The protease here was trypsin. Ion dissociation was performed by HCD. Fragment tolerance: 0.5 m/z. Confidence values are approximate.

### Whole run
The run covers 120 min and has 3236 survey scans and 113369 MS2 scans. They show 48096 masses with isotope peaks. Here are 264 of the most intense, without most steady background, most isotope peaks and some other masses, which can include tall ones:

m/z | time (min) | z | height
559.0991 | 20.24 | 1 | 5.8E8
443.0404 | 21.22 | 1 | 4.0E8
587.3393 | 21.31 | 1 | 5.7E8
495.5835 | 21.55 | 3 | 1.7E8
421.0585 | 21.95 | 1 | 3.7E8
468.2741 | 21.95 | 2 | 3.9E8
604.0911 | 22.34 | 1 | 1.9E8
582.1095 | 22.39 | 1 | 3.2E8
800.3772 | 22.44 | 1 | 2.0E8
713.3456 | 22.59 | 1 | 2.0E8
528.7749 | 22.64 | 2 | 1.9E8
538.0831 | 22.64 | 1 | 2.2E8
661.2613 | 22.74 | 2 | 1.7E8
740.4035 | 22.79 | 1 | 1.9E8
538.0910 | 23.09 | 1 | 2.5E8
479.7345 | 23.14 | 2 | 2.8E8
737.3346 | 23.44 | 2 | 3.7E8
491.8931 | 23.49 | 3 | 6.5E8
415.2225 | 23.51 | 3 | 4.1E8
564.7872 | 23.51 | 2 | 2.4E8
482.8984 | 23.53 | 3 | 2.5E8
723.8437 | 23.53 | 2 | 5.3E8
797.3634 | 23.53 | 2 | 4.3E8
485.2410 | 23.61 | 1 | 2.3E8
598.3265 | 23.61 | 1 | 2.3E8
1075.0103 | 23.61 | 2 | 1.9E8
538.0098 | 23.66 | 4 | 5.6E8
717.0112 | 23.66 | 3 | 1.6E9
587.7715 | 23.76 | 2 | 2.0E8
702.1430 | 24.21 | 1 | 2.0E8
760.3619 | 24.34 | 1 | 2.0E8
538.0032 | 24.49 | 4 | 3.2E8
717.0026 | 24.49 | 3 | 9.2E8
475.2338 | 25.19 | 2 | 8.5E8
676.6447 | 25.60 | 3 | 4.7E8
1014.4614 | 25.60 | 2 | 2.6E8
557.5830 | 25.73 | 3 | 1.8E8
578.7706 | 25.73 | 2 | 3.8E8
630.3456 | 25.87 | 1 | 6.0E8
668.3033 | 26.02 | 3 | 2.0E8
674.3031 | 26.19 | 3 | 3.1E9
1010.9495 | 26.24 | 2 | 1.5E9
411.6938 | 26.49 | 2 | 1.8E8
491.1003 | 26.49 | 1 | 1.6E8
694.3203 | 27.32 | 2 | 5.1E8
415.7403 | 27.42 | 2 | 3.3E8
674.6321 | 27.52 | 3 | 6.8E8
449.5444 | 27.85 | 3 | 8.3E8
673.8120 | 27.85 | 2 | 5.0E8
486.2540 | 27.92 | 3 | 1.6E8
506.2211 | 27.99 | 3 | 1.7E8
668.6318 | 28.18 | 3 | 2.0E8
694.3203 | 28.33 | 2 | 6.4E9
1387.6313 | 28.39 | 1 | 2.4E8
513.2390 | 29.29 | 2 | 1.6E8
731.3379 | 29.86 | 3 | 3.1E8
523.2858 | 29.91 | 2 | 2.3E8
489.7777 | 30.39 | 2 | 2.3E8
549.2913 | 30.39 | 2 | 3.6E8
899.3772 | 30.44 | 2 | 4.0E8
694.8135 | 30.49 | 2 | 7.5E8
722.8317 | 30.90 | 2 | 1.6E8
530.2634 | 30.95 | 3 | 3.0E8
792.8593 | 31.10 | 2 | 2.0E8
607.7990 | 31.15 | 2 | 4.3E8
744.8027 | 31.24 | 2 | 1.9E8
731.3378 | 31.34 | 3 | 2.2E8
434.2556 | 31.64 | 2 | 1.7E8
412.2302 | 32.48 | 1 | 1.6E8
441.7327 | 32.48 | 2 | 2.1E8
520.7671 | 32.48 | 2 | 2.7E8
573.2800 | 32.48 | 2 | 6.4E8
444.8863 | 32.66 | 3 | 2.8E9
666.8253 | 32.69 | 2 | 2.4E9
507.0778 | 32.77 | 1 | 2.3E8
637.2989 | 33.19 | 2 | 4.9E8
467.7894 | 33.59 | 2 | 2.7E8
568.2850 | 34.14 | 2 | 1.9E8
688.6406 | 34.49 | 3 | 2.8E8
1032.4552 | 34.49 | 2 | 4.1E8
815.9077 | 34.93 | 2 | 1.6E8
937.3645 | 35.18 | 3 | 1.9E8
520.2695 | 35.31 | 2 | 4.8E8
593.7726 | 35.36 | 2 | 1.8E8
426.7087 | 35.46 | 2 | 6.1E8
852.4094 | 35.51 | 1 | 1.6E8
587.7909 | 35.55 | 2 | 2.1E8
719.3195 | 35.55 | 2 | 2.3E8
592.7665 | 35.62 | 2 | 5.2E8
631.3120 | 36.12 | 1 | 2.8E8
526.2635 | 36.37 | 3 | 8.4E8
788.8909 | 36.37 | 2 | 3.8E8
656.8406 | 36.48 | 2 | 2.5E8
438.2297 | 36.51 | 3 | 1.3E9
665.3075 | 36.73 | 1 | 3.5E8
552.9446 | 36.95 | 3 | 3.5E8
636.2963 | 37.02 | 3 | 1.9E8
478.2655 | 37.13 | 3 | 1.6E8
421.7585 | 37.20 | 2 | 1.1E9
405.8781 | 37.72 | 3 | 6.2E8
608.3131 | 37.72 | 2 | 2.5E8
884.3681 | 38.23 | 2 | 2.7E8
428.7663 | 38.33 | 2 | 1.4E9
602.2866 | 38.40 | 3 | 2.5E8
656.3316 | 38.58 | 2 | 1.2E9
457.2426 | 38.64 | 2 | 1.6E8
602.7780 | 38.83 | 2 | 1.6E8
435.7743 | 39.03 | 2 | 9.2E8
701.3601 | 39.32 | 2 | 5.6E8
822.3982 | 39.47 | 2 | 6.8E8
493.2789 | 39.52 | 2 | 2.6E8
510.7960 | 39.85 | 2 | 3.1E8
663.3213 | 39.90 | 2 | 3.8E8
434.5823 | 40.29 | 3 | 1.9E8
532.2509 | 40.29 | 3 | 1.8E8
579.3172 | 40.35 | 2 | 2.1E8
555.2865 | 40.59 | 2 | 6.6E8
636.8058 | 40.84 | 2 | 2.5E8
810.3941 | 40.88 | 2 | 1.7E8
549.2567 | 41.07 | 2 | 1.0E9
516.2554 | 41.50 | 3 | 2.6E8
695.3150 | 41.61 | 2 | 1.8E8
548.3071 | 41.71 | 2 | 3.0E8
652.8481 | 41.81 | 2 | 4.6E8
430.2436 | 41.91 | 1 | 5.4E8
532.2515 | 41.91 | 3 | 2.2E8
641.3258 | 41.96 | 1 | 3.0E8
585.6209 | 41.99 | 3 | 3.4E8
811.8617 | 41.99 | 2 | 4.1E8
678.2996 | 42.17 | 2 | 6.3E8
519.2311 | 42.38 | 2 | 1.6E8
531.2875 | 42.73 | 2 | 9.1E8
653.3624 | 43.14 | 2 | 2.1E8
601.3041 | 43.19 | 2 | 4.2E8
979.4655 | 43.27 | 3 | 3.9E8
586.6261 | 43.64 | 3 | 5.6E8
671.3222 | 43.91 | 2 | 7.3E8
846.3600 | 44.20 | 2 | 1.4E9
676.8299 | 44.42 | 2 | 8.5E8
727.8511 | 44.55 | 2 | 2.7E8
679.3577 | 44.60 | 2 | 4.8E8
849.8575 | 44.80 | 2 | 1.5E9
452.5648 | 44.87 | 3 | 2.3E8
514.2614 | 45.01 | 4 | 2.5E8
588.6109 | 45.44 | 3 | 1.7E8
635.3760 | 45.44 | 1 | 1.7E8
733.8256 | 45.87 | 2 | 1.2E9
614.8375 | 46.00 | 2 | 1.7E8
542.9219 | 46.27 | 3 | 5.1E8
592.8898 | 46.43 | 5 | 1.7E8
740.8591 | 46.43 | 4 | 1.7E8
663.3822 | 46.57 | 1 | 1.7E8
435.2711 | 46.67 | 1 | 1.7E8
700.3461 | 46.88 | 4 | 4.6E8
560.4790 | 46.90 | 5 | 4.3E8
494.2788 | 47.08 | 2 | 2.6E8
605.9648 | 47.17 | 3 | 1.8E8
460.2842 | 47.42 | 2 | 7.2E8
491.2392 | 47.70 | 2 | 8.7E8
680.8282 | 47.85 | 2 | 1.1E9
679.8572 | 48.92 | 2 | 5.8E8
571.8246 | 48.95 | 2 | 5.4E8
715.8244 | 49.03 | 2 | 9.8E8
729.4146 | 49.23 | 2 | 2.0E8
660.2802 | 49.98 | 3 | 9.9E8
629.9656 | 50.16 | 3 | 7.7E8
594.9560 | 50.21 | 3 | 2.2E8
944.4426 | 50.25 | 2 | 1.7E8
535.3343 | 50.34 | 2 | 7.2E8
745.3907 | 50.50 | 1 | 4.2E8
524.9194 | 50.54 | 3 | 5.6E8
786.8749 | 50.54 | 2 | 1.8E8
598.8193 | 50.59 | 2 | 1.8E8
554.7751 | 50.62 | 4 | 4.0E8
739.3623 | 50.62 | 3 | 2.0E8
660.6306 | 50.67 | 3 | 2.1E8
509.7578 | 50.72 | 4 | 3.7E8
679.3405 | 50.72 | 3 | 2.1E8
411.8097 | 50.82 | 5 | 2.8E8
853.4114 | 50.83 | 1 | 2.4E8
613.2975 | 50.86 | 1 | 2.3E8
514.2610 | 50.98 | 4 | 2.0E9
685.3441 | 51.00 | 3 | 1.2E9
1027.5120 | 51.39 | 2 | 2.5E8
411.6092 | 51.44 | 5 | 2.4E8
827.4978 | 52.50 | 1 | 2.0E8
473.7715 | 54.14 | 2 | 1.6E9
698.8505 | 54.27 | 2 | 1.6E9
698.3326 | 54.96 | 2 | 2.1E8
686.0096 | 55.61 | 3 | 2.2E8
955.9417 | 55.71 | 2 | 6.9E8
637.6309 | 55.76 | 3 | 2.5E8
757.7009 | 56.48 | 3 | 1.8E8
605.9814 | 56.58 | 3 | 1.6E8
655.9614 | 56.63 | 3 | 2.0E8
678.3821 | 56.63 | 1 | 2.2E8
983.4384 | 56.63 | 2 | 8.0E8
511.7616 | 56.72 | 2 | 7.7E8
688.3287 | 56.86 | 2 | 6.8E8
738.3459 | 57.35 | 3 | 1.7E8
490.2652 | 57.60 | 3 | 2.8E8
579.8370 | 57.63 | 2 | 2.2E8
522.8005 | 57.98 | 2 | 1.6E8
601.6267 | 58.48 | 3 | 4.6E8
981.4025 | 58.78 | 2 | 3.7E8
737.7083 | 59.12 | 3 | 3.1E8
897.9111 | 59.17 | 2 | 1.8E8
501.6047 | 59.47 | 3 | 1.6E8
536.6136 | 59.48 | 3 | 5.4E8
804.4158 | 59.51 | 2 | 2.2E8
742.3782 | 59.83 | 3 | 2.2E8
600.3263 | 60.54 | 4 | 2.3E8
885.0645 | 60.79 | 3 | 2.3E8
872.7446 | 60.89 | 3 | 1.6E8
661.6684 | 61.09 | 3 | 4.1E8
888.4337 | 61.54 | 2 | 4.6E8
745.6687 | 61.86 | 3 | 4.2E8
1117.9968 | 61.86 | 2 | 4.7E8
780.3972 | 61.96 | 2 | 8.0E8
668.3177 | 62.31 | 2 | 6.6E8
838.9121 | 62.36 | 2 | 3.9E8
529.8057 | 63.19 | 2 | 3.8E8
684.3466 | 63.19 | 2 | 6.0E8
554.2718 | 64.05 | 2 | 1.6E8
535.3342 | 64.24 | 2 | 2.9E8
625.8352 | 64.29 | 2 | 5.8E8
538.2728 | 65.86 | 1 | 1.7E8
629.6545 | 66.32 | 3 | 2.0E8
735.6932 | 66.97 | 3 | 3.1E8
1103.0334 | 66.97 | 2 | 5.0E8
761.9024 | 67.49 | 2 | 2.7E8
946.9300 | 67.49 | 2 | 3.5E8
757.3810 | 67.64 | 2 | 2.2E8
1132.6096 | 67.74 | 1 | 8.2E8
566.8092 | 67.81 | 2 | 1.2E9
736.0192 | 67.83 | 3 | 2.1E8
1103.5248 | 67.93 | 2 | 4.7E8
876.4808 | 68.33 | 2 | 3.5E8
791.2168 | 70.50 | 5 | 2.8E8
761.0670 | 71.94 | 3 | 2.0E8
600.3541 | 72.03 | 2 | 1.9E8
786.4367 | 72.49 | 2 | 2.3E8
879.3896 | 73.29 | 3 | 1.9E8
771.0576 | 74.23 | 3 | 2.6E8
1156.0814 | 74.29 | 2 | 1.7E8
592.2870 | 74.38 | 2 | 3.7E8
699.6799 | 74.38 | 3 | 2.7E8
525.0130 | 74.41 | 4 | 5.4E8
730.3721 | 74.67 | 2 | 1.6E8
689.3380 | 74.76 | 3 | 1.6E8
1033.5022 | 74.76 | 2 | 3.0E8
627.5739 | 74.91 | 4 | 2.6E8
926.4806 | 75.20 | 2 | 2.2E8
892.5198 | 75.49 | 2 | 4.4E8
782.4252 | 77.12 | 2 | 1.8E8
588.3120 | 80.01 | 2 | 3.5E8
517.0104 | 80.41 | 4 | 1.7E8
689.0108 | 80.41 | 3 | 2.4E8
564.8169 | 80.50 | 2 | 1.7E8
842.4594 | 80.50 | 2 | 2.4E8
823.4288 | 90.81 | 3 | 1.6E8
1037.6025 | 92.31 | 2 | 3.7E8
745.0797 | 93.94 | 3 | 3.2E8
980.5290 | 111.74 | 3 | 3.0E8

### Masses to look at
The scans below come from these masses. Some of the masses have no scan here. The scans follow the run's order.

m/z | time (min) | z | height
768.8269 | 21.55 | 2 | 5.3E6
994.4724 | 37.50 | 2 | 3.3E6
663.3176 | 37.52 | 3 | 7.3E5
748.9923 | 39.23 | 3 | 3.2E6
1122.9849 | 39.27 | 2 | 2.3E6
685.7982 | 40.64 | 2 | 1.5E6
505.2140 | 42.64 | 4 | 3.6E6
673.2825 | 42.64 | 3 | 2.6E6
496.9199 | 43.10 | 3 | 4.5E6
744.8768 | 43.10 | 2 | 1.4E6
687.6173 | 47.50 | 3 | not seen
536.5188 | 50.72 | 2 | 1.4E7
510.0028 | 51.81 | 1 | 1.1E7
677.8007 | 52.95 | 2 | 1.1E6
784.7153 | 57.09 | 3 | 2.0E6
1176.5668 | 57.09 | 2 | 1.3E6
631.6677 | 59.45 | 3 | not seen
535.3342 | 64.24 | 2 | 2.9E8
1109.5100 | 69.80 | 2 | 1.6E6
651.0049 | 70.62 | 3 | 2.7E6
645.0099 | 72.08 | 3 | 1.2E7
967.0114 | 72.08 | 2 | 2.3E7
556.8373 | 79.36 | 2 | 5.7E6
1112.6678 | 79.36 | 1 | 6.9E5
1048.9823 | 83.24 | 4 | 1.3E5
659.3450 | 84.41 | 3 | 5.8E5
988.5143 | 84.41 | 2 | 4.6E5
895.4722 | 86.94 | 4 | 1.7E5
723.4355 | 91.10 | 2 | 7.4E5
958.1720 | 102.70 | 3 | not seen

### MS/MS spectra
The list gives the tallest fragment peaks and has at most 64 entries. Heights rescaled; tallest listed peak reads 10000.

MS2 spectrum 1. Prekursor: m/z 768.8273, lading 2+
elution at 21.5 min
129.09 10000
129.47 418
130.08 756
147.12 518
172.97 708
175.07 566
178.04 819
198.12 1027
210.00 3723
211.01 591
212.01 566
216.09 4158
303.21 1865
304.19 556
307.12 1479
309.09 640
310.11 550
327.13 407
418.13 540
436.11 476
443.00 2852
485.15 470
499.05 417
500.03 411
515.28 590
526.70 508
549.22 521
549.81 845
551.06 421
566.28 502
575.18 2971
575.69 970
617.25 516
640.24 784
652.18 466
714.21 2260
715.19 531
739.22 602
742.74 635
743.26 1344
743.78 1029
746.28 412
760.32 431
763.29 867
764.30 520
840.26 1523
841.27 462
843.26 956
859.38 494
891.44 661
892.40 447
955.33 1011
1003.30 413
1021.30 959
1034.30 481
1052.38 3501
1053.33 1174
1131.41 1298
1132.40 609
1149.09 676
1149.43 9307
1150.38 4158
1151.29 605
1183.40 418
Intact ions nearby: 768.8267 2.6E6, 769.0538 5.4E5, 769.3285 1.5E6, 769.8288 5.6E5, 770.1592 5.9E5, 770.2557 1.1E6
Peptide call: (+43.01)-ESKPPDTSTDEC(+57.02)K - probable
Ion assignments: y1 +K 147.12, y2 +C(+57.02) 307.12, y3 +E 436.11, y5 +TD 652.18, y6 +S 739.22, y7 +T 840.26, y8 +D 955.33, y9 +P 1052.38, y9^2 526.70, y10 +P 1149.43, y10^2 575.18, b1 +(+43.01)-E 172.97, b4 +SKP 485.15, y1-18 129.09, y3-18 418.13, y9-18 1034.30, y10-18 1131.41, y7 isotope 841.27, y9 isotope 1053.33, y10 isotope 1150.38

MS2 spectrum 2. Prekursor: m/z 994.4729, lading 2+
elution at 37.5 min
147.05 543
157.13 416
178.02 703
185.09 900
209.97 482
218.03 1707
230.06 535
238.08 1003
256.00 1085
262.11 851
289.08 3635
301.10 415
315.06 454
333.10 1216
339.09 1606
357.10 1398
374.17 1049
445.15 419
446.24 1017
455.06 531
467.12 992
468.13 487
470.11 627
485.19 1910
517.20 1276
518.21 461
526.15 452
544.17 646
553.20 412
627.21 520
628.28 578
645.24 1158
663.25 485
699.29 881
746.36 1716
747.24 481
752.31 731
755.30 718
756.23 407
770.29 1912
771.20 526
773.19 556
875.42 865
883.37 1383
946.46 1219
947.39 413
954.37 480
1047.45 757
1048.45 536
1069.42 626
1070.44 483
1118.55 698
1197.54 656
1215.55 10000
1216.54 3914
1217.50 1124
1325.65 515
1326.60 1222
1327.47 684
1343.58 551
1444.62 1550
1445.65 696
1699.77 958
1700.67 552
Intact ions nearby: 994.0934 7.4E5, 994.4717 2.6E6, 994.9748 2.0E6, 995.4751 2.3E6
Peptide call: C(+57.02)GAPSATQPATAETQAIADK - confident
Ion assignments: y1 +K 147.05, y2 +D 262.11, y3 +A 333.10, y4 +I 446.24, y5 +A 517.20, y7 +TQ 746.36, y8 +E 875.42, y9 +A 946.46, y10 +T 1047.45, y11 +A 1118.55, y12 +P 1215.55, y14 +TQ 1444.62, y17 +PSA 1699.77, b2 +C(+57.02)G 218.03, b3 +A 289.08, b6 +PSA 544.17, b8 +TQ 773.19, y3-18 315.06, y6-17 628.28, y12-18 1197.54, b5-18 455.06, b6-18 526.15, b7-18 627.21, b8-18 755.30, a5 445.15, b7 or y6 645.24, y13-17 or b14-17 1326.60, y5 isotope 518.21, y7 isotope 747.24, y9 isotope 947.39, y10 isotope 1048.45, y12 isotope 1216.54, y14 isotope 1445.65, y17 isotope 1700.67

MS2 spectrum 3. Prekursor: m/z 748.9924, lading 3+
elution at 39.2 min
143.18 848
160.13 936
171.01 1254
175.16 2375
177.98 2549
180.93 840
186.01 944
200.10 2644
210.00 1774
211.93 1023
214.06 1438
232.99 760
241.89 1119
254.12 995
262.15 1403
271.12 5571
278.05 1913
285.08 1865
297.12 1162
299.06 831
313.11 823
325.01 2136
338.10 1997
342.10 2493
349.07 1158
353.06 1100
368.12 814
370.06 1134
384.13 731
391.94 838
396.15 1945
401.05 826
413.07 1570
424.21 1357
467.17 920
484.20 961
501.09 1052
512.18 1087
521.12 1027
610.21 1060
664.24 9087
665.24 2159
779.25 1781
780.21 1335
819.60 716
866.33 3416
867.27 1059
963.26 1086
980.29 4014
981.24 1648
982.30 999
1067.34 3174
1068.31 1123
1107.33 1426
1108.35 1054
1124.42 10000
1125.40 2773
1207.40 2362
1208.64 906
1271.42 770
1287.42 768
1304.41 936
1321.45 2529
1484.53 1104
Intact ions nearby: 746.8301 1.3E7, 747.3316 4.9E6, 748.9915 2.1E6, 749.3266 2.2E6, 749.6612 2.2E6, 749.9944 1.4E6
Peptide call: AAQAAVANYNM(+15.99)GSNSDYYYR - confident
Ion assignments: y1 +R 175.16, y2 +Y 338.10, y3 +Y 501.09, y4 +Y 664.24, y5 +D 779.25, y6 +S 866.33, y7 +N 980.29, y8 +S 1067.34, y9 +G 1124.42, y10 +M(+15.99) 1271.42, b3 +AAQ 271.12, b4 +A 342.10, b5 +A 413.07, b6 +V 512.18, y9-17 1107.33, b3-17 254.12, b4-17 325.01, b5-17 396.15, a6 or y3-17 484.20, y4 isotope 665.24, y7 isotope 981.24, y8 isotope 1068.31, y9-17 isotope 1108.35, y9 isotope 1125.40

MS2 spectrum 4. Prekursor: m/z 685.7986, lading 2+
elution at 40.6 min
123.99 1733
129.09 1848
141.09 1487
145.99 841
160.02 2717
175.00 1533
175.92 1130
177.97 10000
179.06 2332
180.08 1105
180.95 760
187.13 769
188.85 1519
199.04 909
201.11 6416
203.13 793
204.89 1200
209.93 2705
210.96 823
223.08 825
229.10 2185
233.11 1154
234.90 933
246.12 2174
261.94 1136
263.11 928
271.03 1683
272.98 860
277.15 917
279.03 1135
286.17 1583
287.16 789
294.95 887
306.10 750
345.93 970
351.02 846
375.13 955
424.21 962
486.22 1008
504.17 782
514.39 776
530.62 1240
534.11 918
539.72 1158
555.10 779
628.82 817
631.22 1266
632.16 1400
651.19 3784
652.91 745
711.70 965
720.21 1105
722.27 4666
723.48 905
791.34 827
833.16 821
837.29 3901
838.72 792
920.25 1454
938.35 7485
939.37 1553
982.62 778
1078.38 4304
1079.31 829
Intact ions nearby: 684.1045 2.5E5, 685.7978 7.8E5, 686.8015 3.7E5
Peptide call: DLGM(+15.99)TDAFEEAR - confident
Ion assignments: y1 +R 175.00, y2 +A 246.12, y3 +E 375.13, y4 +E 504.17, y5 +F 651.19, y6 +A 722.27, y7 +D 837.29, y8 +T 938.35, b2 +DL 229.10, b3 +G 286.17, b5 +M(+15.99)T 534.11, b7 +DA 720.21, b6-18 631.22, a2 201.11, y8 isotope 939.37

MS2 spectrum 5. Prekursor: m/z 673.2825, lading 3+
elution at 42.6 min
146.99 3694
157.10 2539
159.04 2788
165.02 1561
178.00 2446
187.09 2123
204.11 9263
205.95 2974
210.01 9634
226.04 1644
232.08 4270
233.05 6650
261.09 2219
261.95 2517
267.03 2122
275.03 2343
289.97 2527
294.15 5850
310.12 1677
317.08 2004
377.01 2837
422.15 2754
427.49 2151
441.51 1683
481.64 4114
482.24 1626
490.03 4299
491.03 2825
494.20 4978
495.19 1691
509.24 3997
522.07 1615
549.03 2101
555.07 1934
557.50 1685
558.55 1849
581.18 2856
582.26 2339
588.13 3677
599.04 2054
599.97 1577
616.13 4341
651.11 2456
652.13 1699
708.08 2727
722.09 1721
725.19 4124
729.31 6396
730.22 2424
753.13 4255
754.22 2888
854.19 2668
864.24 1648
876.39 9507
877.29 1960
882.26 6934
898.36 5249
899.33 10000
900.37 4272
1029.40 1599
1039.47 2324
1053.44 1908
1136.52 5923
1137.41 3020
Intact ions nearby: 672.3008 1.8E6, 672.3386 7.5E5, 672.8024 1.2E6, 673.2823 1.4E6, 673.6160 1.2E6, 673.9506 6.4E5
Peptide call: C(+57.02)AC(+57.02)SHHEPYFGYSGAFK - confident
Ion assignments: y1 +K 146.99, y2 +F 294.15, y4 +GA 422.15, y5 +S 509.24, y7 +GY 729.31, y8 +F 876.39, y9 +Y 1039.47, y10 +P 1136.52, b2 +C(+57.02)A 232.08, b5 +C(+57.02)SH 616.13, b6 +H 753.13, b6^2 377.01, b7 +E 882.26, b8^2 +P 490.03, b7-18 864.24, a2 204.11, y7 isotope 730.22, y8 isotope 877.29, y10 isotope 1137.41

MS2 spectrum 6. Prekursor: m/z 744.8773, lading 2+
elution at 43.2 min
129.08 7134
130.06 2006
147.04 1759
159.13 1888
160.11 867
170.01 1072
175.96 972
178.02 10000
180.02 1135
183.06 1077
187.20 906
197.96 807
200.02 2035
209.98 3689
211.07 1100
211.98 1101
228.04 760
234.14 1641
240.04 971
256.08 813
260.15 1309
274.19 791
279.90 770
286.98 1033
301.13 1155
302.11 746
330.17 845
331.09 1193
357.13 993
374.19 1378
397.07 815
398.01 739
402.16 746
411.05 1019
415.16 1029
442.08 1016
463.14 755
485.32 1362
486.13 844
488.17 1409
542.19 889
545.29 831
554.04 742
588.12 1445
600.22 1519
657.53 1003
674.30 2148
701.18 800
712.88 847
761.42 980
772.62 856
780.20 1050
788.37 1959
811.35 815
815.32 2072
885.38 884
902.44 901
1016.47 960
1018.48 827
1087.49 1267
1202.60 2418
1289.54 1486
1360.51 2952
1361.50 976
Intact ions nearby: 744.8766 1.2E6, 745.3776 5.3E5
Peptide call: KASDADLNWNNLK - confident
Ion assignments: y1 +K 147.04, y2 +L 260.15, y3 +N 374.19, y4 +N 488.17, y5 +W 674.30, y6 +N 788.37, y8 +DL 1016.47, y9 +A 1087.49, y10 +D 1202.60, y11 +S 1289.54, y12 +A 1360.51, b2 +KA 200.02, b3 +S 286.98, b4 +D 402.16, b6 +AD 588.12, b7 +L 701.18, b8 +N 815.32, y1-18 129.08, y3-17 357.13, b2-17 183.06, immonium W 159.13, y12 isotope 1361.50

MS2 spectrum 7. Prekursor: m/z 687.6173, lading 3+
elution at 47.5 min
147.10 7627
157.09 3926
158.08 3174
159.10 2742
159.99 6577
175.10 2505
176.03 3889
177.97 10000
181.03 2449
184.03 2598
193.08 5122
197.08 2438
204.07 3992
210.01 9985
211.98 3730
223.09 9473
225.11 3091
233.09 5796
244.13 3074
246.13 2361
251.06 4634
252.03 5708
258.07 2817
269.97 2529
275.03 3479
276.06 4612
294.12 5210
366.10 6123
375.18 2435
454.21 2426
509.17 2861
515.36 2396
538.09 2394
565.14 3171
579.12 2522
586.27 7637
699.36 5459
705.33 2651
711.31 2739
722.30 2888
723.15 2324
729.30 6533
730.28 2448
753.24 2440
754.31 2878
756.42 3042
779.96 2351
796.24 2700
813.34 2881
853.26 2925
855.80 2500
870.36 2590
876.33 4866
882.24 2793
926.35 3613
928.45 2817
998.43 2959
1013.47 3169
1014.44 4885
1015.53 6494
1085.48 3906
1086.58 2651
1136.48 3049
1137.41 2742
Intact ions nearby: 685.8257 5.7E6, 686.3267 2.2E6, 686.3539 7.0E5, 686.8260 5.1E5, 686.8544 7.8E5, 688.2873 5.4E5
Against scan 5, the neutral mass is about 43.00 Da heavier. Recurring here: that scan's y1, y2, y5, y7, y8 and y10. Shifted by that mass: scan 5's b2 to 275.03, b6 to 796.24.
Peptide call: (+43.01)-C(+57.02)AC(+57.02)SHHEPYFGYSGAFK - probable
Ion assignments: y1 +K 147.10, y2 +F 294.12, y5 +SGA 509.17, y7 +GY 729.30, y8 +F 876.33, y10 +PY 1136.48, b1 +(+43.01)-C(+57.02) 204.07, b2 +A 275.03, b6 796.24, y7-18 711.31, a1 176.03, y7 isotope 730.28, y10 isotope 1137.41

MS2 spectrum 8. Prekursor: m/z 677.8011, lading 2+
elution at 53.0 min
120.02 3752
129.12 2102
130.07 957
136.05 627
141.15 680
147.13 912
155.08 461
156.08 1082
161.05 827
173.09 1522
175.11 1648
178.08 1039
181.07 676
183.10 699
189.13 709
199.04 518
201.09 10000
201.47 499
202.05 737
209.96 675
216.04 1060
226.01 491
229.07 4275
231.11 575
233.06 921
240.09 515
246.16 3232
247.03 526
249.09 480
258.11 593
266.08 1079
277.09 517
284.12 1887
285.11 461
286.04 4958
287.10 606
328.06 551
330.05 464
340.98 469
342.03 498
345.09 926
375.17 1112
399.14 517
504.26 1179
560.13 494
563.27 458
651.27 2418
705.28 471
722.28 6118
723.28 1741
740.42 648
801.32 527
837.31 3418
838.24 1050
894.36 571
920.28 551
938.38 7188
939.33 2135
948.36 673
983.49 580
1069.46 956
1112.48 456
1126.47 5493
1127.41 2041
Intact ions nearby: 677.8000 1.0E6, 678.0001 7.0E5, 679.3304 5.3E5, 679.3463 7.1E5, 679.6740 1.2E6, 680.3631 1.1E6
Relative to scan 4, this peptide measures about 15.99 Da lighter. Shared peaks include scan 4's y1, y2, y3, y4, y5, y6, y7 and y8.
Peptide call: DLGMTDAFEEAR - confident
Ion assignments: y1 +R 175.11, y2 +A 246.16, y3 +E 375.17, y4 +E 504.26, y5 +F 651.27, y6 +A 722.28, y7 +D 837.31, y8 +T 938.38, y9 +M 1069.46, y10 +G 1126.47, b2 +DL 229.07, b3 +G 286.04, y6-17 705.28, y8-18 920.28, b4-18 399.14, a2 201.09, a3 258.11, immonium F 120.02, y6 isotope 723.28, y7 isotope 838.24, y8 isotope 939.33, y10 isotope 1127.41

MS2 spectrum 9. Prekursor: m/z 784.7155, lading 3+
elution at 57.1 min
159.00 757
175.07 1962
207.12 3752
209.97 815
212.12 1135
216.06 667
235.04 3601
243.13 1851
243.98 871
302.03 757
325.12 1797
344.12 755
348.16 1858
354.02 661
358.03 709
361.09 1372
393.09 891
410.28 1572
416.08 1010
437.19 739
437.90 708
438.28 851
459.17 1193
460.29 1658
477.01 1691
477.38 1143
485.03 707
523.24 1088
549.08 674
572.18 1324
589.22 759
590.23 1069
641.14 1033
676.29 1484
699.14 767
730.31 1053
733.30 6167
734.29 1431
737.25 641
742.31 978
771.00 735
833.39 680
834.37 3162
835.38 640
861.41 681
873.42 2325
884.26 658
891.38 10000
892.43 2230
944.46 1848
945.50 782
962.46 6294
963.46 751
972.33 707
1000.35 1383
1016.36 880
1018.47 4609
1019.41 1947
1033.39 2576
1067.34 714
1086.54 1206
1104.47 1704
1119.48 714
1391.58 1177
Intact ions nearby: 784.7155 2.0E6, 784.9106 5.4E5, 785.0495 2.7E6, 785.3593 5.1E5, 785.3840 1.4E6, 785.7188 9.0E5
Peptide call: SFLEINEQGTEAAAGTGSEVSVR - confident
Ion assignments: y1 +R 175.07, y3 +SV 361.09, y4 +V 460.29, y5 +E 589.22, y6 +S 676.29, y7 +G 733.30, y8 +T 834.37, y9 +G 891.38, y10 +A 962.46, y11 +A 1033.39, y12 +A 1104.47, y15 +GTE 1391.58, b2 +SF 235.04, b3 +L 348.16, b5 +EI 590.23, b7 +NE 833.39, b9 +QG 1018.47, b10 +T 1119.48, y3-17 344.12, y12-18 1086.54, b4-18 459.17, b9-18 1000.35, a2 207.12, b5-18 or y5-17 572.18, y10-18 or b8-17 944.46, y7 isotope 734.29, y8 isotope 835.38, y9 isotope 892.43, y10 isotope 963.46, b9 isotope 1019.41

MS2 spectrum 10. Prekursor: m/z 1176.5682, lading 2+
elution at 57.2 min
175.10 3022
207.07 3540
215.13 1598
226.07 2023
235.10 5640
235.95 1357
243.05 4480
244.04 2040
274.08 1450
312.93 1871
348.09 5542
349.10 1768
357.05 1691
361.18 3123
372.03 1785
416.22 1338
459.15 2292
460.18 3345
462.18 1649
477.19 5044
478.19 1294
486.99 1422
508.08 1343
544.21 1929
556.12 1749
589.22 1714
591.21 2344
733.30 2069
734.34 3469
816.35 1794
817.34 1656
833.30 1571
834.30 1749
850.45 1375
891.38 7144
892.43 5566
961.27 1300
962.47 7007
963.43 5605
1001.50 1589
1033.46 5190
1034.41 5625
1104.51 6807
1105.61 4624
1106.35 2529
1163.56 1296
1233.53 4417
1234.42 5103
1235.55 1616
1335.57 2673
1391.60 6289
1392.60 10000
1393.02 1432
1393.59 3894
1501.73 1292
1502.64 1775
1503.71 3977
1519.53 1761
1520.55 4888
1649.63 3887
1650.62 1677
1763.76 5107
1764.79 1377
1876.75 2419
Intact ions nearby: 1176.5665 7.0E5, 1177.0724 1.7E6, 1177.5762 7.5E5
Same neutral mass as scan 9, at another charge and at about the same time. Recurring here: that scan's y5, y7, y8, y9, y10, y11, y12 and y15.
Peptide call: SFLEINEQGTEAAAGTGSEVSVR - confident
Ion assignments: y1 +R 175.10, y2 +V 274.08, y3 +S 361.18, y4 +V 460.18, y5 +E 589.22, y7 +GS 733.30, y8 +T 834.30, y9 +G 891.38, y10 +A 962.47, y11 +A 1033.46, y12 +A 1104.51, y13 +E 1233.53, y15 +GT 1391.60, y16 +Q 1519.53, b2 +SF 235.10, b3 +L 348.09, b4 +E 477.19, b7 +INE 833.30, b8 +Q 961.27, b18 1763.76, y16-17 1502.64, b4-18 459.15, b9-17 1001.50, a2 207.07, b7-17 or y8-18 816.35, y16-18 or b15-17 1501.73, b4 isotope 478.19, y12 isotope 1105.61, b18 isotope 1764.79

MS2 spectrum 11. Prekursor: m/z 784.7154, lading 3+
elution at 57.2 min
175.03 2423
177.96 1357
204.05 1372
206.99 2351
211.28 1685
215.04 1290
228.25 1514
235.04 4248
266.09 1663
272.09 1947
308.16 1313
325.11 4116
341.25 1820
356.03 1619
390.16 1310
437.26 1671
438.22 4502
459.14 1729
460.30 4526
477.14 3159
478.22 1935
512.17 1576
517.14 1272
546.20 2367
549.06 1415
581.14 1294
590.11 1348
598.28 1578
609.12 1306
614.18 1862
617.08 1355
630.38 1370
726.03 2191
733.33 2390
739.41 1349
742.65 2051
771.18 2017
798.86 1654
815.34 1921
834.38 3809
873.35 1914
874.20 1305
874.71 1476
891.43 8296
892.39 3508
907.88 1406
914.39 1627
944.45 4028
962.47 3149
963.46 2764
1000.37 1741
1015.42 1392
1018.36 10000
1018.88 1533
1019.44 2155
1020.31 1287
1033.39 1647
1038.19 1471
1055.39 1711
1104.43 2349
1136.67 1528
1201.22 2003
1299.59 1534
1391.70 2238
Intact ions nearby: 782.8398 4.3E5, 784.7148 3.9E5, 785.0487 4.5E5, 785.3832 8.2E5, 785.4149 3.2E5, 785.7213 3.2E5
Same precursor as scan 9 and at about the same time. Shared peaks include that scan's y4, y7, y8, y9, y10, y11, y12 and y15.
Peptide call: SFLEINEQGTEAAAGTGSEVSVR - confident
Ion assignments: y1 +R 175.03, y4 +VSV 460.30, y7 +GSE 733.33, y8 +T 834.38, y9 +G 891.43, y10 +A 962.47, y11 +A 1033.39, y11^2 517.14, y12 +A 1104.43, y15 +GTE 1391.70, b2 +SF 235.04, b4 +LE 477.14, b9 1018.36, y11-18 1015.42, b4-18 459.14, b7-18 815.34, b9-18 1000.37, a2 206.99, y10-18 or b8-17 944.45, y9 isotope 892.39

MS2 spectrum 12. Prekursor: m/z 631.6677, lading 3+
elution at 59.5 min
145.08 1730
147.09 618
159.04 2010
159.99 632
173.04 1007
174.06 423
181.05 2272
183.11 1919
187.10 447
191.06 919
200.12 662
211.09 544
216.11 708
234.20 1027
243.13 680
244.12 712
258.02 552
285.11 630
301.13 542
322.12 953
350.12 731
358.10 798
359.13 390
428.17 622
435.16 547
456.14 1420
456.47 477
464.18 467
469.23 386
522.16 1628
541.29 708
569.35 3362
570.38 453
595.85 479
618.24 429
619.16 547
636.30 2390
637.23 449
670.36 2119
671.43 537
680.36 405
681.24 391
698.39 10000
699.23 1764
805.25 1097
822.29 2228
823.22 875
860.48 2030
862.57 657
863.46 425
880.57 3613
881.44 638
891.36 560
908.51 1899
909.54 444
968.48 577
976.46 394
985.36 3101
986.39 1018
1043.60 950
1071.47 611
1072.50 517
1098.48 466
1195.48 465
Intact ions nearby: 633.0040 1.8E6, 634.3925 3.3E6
Peptide call: RSIVLEPIYWNSSNSK - confident
Ion assignments: y1 +K 147.09, y2 +S 234.20, y4 +SN 435.16, y5 +S 522.16, y6 +N 636.30, y7 +W 822.29, y8 +Y 985.36, y9 +I 1098.48, y10 +P 1195.48, b2 +RS 244.12, b4 +IV 456.14, b5 +L 569.35, b5^2 285.11, b6 +E 698.39, b8 +PI 908.51, b9 +Y 1071.47, y6-18 618.24, y7-17 805.25, b6-18 680.36, a6 670.36, a9 1043.60, immonium W 159.04, b5 isotope 570.38, y6 isotope 637.23, b6 isotope 699.23, y7 isotope 823.22, b8 isotope 909.54, y8 isotope 986.39, b9 isotope 1072.50

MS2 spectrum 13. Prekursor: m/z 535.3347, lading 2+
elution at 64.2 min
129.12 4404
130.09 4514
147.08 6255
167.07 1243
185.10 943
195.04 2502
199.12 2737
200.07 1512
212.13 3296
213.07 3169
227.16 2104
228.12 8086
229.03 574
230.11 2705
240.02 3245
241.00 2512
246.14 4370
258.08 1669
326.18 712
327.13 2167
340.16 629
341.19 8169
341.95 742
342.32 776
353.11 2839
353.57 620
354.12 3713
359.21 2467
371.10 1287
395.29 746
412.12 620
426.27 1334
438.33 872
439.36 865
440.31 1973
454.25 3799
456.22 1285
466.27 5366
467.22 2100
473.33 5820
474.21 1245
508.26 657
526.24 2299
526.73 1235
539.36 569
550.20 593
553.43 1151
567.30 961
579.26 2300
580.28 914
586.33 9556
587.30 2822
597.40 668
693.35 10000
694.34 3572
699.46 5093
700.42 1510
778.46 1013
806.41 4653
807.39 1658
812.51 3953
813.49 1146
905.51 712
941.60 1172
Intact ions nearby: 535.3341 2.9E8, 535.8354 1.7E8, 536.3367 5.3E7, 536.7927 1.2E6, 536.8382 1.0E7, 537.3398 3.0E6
Peptide call: QELLINLVK - confident
Ion assignments: y1 +K 147.08, y2 +V 246.14, y3 +L 359.21, y4 +N 473.33, y5 +I 586.33, y6 +L 699.46, y7 +L 812.51, y8 +E 941.60, b2 +QE 258.08, b3 +L 371.10, b5 +LI 597.40, y1-18 129.12, y1-17 130.09, y2-18 228.12, y3-18 341.19, b2-18 240.02, b3-18 353.11, b3-17 354.12, b4-18 466.27, b5-18 579.26, b6-18 693.35, b7-18 806.41, b8-18 905.51, a2 230.11, y4-17 or a4 456.22, precursor-18^2 526.24, y4 isotope 474.21, y5 isotope 587.30, b6-18 isotope 694.34, y6 isotope 700.42, y7 isotope 813.49

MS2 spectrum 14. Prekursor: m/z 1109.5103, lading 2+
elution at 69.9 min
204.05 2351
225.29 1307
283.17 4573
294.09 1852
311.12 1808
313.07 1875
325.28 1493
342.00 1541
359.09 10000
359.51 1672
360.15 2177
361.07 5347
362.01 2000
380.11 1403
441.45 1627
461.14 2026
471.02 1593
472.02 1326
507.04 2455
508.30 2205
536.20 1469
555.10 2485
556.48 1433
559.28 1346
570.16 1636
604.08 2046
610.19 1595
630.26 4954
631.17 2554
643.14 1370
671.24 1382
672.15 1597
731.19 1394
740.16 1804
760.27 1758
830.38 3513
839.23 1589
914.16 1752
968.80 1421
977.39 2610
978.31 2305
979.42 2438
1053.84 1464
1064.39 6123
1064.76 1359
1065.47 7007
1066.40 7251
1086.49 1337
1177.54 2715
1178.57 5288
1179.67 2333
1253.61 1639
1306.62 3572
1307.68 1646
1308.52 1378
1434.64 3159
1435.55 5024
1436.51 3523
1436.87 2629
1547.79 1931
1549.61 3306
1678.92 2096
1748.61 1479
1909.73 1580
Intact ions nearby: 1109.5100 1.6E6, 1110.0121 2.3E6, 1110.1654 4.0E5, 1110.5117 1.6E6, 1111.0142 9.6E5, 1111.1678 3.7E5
Peptide call: FYC(+57.02)AELEQLSFAEAAEPSR - confident
Ion assignments: y3 +PSR 359.09, y5 +AE 559.28, y6 +A 630.26, y8 +AE 830.38, y9 +F 977.39, y10 +S 1064.39, y11 +L 1177.54, y13 +EQ 1434.64, y14 +L 1547.79, b2 +FY 311.12, b3 +C(+57.02) 471.02, b5 +AE 671.24, b2-17 294.09, a2 283.17, a5 643.14, y6 isotope 631.17

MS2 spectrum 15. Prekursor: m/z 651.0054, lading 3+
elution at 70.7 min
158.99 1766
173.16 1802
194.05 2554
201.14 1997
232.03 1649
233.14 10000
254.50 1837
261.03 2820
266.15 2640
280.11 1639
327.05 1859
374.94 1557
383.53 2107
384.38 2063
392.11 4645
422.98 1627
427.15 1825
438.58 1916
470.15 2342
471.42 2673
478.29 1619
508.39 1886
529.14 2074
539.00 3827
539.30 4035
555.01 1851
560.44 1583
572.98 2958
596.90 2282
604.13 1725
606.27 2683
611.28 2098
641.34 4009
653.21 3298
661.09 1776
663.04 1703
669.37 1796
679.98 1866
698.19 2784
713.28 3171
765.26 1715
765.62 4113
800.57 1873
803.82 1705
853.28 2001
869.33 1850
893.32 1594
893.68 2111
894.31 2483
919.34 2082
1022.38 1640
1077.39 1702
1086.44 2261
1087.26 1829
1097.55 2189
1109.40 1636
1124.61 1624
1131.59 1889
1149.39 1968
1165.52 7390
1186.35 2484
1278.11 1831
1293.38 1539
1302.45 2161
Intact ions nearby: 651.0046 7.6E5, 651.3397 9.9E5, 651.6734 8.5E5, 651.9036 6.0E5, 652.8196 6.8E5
Peptide call: LFFIQHGNTGAILFC(+57.02)GR - confident
Ion assignments: y2 +GR 232.03, y3 +C(+57.02) 392.11, y4 +F 539.30, y6 +IL 765.62, y8 +GA 893.32, y10^2 +NT 555.01, y11 +G 1165.52, y12 +H 1302.45, y16^2 919.34, b2 +LF 261.03, b11 1186.35, b8-18^2 470.15, b10-18 1097.55, b12-18^2 641.34, a2 233.14

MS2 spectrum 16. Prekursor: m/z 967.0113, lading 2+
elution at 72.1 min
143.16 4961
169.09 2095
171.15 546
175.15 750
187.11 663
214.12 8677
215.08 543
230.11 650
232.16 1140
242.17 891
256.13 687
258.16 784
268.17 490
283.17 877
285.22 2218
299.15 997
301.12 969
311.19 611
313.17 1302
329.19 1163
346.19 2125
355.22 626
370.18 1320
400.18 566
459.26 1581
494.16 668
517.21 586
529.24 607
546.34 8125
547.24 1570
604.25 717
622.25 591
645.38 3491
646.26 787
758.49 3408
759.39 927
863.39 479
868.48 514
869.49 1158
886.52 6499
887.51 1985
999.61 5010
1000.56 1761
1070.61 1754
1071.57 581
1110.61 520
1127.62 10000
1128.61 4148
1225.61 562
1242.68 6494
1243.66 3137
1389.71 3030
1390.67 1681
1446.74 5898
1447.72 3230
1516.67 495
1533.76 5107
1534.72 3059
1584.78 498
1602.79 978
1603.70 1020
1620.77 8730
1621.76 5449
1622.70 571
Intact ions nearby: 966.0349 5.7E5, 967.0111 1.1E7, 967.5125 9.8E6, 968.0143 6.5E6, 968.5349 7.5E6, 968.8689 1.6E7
Peptide call: AAAVSSGFDGAIQLVSLNGR - confident
Ion assignments: y1 +R 175.15, y2 +G 232.16, y3 +N 346.19, y4 +L 459.26, y5 +S 546.34, y6 +V 645.38, y7 +L 758.49, y8 +Q 886.52, y9 +I 999.61, y10 +A 1070.61, y11 +G 1127.62, y12 +D 1242.68, y13 +F 1389.71, y14 +G 1446.74, y15 +S 1533.76, y16 +S 1620.77, b2 +AA 143.16, b3 +A 214.12, b4 +V 313.17, b5 +S 400.18, b10 863.39, y3-17 329.19, y5-17 529.24, y8-18 868.48, y8-17 869.49, y11-17 1110.61, y12-17 1225.61, y16-18 1602.79, a4 285.22, y5 isotope 547.24, y6 isotope 646.26, y7 isotope 759.39, y8 isotope 887.51, y9 isotope 1000.56, y10 isotope 1071.57, y11 isotope 1128.61, y12 isotope 1243.66, y13 isotope 1390.67, y14 isotope 1447.72, y15 isotope 1534.72, y16-18 isotope 1603.70, y16 isotope 1621.76

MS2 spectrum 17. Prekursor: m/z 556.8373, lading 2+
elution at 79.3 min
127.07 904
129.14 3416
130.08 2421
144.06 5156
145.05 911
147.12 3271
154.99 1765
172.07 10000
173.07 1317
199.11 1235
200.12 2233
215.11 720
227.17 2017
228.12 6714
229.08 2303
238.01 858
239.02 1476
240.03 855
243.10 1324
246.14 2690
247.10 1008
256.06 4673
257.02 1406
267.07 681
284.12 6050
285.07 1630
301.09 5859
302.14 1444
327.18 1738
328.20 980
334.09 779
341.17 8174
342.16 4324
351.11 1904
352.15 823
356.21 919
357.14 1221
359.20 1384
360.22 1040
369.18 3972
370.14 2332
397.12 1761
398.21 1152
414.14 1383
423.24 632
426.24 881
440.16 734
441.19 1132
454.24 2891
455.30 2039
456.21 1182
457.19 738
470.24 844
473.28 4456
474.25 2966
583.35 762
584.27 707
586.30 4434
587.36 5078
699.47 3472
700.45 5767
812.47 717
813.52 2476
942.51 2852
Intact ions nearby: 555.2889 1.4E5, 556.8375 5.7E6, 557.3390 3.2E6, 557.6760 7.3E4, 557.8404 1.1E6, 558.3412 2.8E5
Relative to scan 13, the neutral mass is about 43.01 Da heavier. The peaks in common include scan 13's y1, y2, y3, y4, y5, y6 and y7. Moved by the same mass: scan 13's b2 to 301.09, b3 to 414.14.
Peptide call: (+43.01)-QELLINLVK - probable
Ion assignments: y1 +K 147.12, y2 +V 246.14, y3 +L 359.20, y4 +N 473.28, y5 +I 586.30, y6 +L 699.47, y7 +L 812.47, b1 +(+43.01)-Q 172.07, b2 +E 301.09, b3 +L 414.14, y1-18 129.14, y2-18 228.12, y3-18 341.17, b2-17 284.12, b3-17 397.12, a1 144.06

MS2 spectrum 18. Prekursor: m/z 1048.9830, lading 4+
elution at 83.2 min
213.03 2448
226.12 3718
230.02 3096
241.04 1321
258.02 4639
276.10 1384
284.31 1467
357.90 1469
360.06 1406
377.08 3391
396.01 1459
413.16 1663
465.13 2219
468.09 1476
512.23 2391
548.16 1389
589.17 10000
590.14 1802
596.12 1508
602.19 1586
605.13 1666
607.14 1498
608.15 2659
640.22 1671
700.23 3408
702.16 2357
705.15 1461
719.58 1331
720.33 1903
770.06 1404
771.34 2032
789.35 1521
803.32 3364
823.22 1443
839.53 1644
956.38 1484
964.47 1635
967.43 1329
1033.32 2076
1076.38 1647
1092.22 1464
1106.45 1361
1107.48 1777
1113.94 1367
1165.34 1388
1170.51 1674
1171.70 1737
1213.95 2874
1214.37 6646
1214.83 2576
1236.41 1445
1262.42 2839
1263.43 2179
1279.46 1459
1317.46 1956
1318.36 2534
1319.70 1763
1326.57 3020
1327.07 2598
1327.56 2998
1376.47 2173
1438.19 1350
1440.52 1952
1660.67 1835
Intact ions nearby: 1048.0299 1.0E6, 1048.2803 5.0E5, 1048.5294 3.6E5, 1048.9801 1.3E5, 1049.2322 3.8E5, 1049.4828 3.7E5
Peptide call: PC(+57.02)FSDLTLDETYVPKPFDGESFTFHADIC(+57.02)TLPDTEK - confident
Ion assignments: y2 +EK 276.10, y3 +T 377.08, y5 +PD 589.17, y7 +TL 803.32, y9 +IC(+57.02) 1076.38, y11 +AD 1262.42, y12^2 +H 700.23, y20^2 1165.34, y21^2 +P 1214.37, y23^2 +PK 1326.57, y24^2 +V 1376.47, b2 +PC(+57.02) 258.02, b5 +FSD 607.14, b6 +L 720.33, b11 1279.46, b11^2 640.22, y3-17 360.06, y23-18^2 1317.46, a2 230.02, b6-18 or y6 702.16, y19^2 or b19^2 1092.22, y5 isotope 590.14, y11 isotope 1263.43

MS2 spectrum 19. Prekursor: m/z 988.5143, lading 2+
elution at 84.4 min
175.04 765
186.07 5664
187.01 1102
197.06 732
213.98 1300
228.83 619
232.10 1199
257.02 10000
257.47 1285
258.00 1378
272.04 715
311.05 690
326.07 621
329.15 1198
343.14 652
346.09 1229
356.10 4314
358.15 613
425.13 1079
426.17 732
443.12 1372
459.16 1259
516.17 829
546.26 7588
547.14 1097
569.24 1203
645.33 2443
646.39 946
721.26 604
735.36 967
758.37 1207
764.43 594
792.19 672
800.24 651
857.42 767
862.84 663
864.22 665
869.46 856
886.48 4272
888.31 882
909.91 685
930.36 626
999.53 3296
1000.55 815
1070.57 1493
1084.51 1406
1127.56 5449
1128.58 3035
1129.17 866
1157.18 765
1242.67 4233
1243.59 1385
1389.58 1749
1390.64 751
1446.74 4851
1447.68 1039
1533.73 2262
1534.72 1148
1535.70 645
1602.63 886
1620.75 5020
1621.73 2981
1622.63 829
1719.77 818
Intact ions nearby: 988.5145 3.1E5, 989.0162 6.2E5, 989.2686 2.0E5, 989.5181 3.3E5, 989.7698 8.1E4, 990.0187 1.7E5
Against scan 16, this peptide measures about 43.01 Da heavier. The peaks in common include scan 16's y9, y10, y11, y12, y13, y14, y15 and y16. Shifted by that mass: scan 16's b2 to 186.07, b3 to 257.02, b4 to 356.10, b5 to 443.12.
Peptide call: (+43.01)-AAAVSSGFDGAIQLVSLNGR - probable
Ion assignments: y1 +R 175.04, y2 +G 232.10, y3 +N 346.09, y4 +L 459.16, y5 +S 546.26, y6 +V 645.33, y7 +L 758.37, y8 +Q 886.48, y9 +I 999.53, y10 +A 1070.57, y11 +G 1127.56, y12 +D 1242.67, y13 +F 1389.58, y14 +G 1446.74, y15 +S 1533.73, y16 +S 1620.75, y17 +V 1719.77, b2 +(+43.01)-AA 186.07, b3 +A 257.02, b4 +V 356.10, b5 +S 443.12, y2-18 213.98, y3-17 329.15, y8-17 869.46, b5-18 425.13, b7-18 569.24, b10-18 888.31, y5 isotope 547.14, y6 isotope 646.39, y9 isotope 1000.55, y11 isotope 1128.58, y12 isotope 1243.59, y13 isotope 1390.64, y14 isotope 1447.68, y15 isotope 1534.72, y16 isotope 1621.73

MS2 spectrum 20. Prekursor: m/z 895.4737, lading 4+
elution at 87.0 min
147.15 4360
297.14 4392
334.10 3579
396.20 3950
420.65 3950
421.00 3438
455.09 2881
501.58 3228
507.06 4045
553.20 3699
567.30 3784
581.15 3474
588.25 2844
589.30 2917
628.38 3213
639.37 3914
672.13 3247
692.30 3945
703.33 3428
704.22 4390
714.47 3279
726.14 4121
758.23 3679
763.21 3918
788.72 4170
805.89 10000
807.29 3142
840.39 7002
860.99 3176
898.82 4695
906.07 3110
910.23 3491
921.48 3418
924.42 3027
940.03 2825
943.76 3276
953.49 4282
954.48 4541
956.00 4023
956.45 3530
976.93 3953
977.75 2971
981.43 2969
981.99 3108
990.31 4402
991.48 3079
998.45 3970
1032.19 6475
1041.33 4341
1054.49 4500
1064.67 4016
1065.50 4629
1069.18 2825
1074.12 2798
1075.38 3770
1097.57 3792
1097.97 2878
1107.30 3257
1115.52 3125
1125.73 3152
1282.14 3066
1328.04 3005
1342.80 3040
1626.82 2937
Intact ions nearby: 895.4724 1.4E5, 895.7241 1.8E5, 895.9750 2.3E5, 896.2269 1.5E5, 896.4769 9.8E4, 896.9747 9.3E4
Peptide call: LPNLEALHQVEIELSEHALTTDTAIHTDNLLK - probable
Ion assignments: y1 +K 147.15, y6 703.33, y7 +H 840.39, y8 +I 953.49, y10 +TA 1125.73, y15 1626.82, y18^2 +SEH 990.31, y23^2 1282.14, y25^3 +HQ 943.76, b5 567.30, b10 1115.52, b17^2 976.93, b19^2 +AL 1069.18, b30^3 1107.30, a3 297.14, y26^3 or y18-18^2 981.43

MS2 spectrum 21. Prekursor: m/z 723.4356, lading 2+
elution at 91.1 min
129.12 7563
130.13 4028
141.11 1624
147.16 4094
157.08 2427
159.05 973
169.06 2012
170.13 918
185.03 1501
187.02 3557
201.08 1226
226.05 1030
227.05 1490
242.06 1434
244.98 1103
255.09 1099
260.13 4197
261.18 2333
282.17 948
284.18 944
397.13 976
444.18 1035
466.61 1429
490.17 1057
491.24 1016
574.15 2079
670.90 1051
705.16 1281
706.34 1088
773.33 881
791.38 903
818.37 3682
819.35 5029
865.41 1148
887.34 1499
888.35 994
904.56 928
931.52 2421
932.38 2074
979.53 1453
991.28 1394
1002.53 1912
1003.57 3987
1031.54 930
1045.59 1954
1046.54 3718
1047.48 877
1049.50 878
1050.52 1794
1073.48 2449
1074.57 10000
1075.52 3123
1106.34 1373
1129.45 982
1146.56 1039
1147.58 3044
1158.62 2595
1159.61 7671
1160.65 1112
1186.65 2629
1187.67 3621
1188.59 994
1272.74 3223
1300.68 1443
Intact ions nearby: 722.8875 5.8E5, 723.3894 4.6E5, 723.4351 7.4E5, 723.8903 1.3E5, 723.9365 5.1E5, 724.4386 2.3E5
Peptide call: (+43.01)-FNRPFLIAAILK - unlikely
Ion assignments: y1 +K 147.16, y2 +L 260.13, b6 818.37, b7 +I 931.52, b8 +A 1002.53, b9 +A 1073.48, b10 +I 1186.65, y1-18 129.12, y2-18 242.06, b3-17 444.18, a9 1045.59, a10 1158.62

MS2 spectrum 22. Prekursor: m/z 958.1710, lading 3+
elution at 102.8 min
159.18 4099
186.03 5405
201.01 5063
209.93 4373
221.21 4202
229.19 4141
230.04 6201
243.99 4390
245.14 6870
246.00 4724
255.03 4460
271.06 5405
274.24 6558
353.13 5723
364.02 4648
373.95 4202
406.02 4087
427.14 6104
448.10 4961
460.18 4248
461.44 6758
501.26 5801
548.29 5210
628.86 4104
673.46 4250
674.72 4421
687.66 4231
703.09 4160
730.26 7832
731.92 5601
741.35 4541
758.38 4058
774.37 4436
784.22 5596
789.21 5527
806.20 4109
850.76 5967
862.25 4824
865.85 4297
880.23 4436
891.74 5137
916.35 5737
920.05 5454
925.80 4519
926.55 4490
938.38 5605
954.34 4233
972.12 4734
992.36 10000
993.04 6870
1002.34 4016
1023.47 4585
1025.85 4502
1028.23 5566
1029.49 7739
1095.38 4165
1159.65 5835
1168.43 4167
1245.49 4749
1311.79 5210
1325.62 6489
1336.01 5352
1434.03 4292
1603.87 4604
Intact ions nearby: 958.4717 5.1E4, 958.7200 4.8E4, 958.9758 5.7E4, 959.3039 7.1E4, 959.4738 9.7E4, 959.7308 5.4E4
Peptide call: not identified

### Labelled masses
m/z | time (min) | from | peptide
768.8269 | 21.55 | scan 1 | (+43.01)-ESKPPDTSTDEC(+57.02)K
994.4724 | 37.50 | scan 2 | C(+57.02)GAPSATQPATAETQAIADK
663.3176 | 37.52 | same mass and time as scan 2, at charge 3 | C(+57.02)GAPSATQPATAETQAIADK
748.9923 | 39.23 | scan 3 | AAQAAVANYNM(+15.99)GSNSDYYYR
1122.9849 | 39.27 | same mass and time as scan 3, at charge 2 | AAQAAVANYNM(+15.99)GSNSDYYYR
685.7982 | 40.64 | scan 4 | DLGM(+15.99)TDAFEEAR
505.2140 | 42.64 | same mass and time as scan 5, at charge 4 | C(+57.02)AC(+57.02)SHHEPYFGYSGAFK
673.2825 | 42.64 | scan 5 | C(+57.02)AC(+57.02)SHHEPYFGYSGAFK
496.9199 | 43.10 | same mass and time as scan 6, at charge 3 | KASDADLNWNNLK
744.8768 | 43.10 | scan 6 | KASDADLNWNNLK
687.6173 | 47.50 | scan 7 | (+43.01)-C(+57.02)AC(+57.02)SHHEPYFGYSGAFK
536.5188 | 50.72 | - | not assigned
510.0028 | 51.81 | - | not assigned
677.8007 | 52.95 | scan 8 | DLGMTDAFEEAR
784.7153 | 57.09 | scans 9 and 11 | SFLEINEQGTEAAAGTGSEVSVR
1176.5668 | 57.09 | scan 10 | SFLEINEQGTEAAAGTGSEVSVR
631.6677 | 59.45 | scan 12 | RSIVLEPIYWNSSNSK
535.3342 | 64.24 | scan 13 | QELLINLVK
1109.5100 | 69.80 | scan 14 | FYC(+57.02)AELEQLSFAEAAEPSR
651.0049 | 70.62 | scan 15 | LFFIQHGNTGAILFC(+57.02)GR
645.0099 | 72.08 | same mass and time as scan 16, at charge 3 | AAAVSSGFDGAIQLVSLNGR
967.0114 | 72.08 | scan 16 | AAAVSSGFDGAIQLVSLNGR
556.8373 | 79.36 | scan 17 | (+43.01)-QELLINLVK
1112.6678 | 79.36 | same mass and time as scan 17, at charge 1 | (+43.01)-QELLINLVK
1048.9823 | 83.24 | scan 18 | PC(+57.02)FSDLTLDETYVPKPFDGESFTFHADIC(+57.02)TLPDTEK
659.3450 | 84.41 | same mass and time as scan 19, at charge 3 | (+43.01)-AAAVSSGFDGAIQLVSLNGR
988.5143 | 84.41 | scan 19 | (+43.01)-AAAVSSGFDGAIQLVSLNGR
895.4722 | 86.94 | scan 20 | LPNLEALHQVEIELSEHALTTDTAIHTDNLLK
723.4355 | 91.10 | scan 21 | (+43.01)-FNRPFLIAAILK (only a guess)
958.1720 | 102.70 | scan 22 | not assigned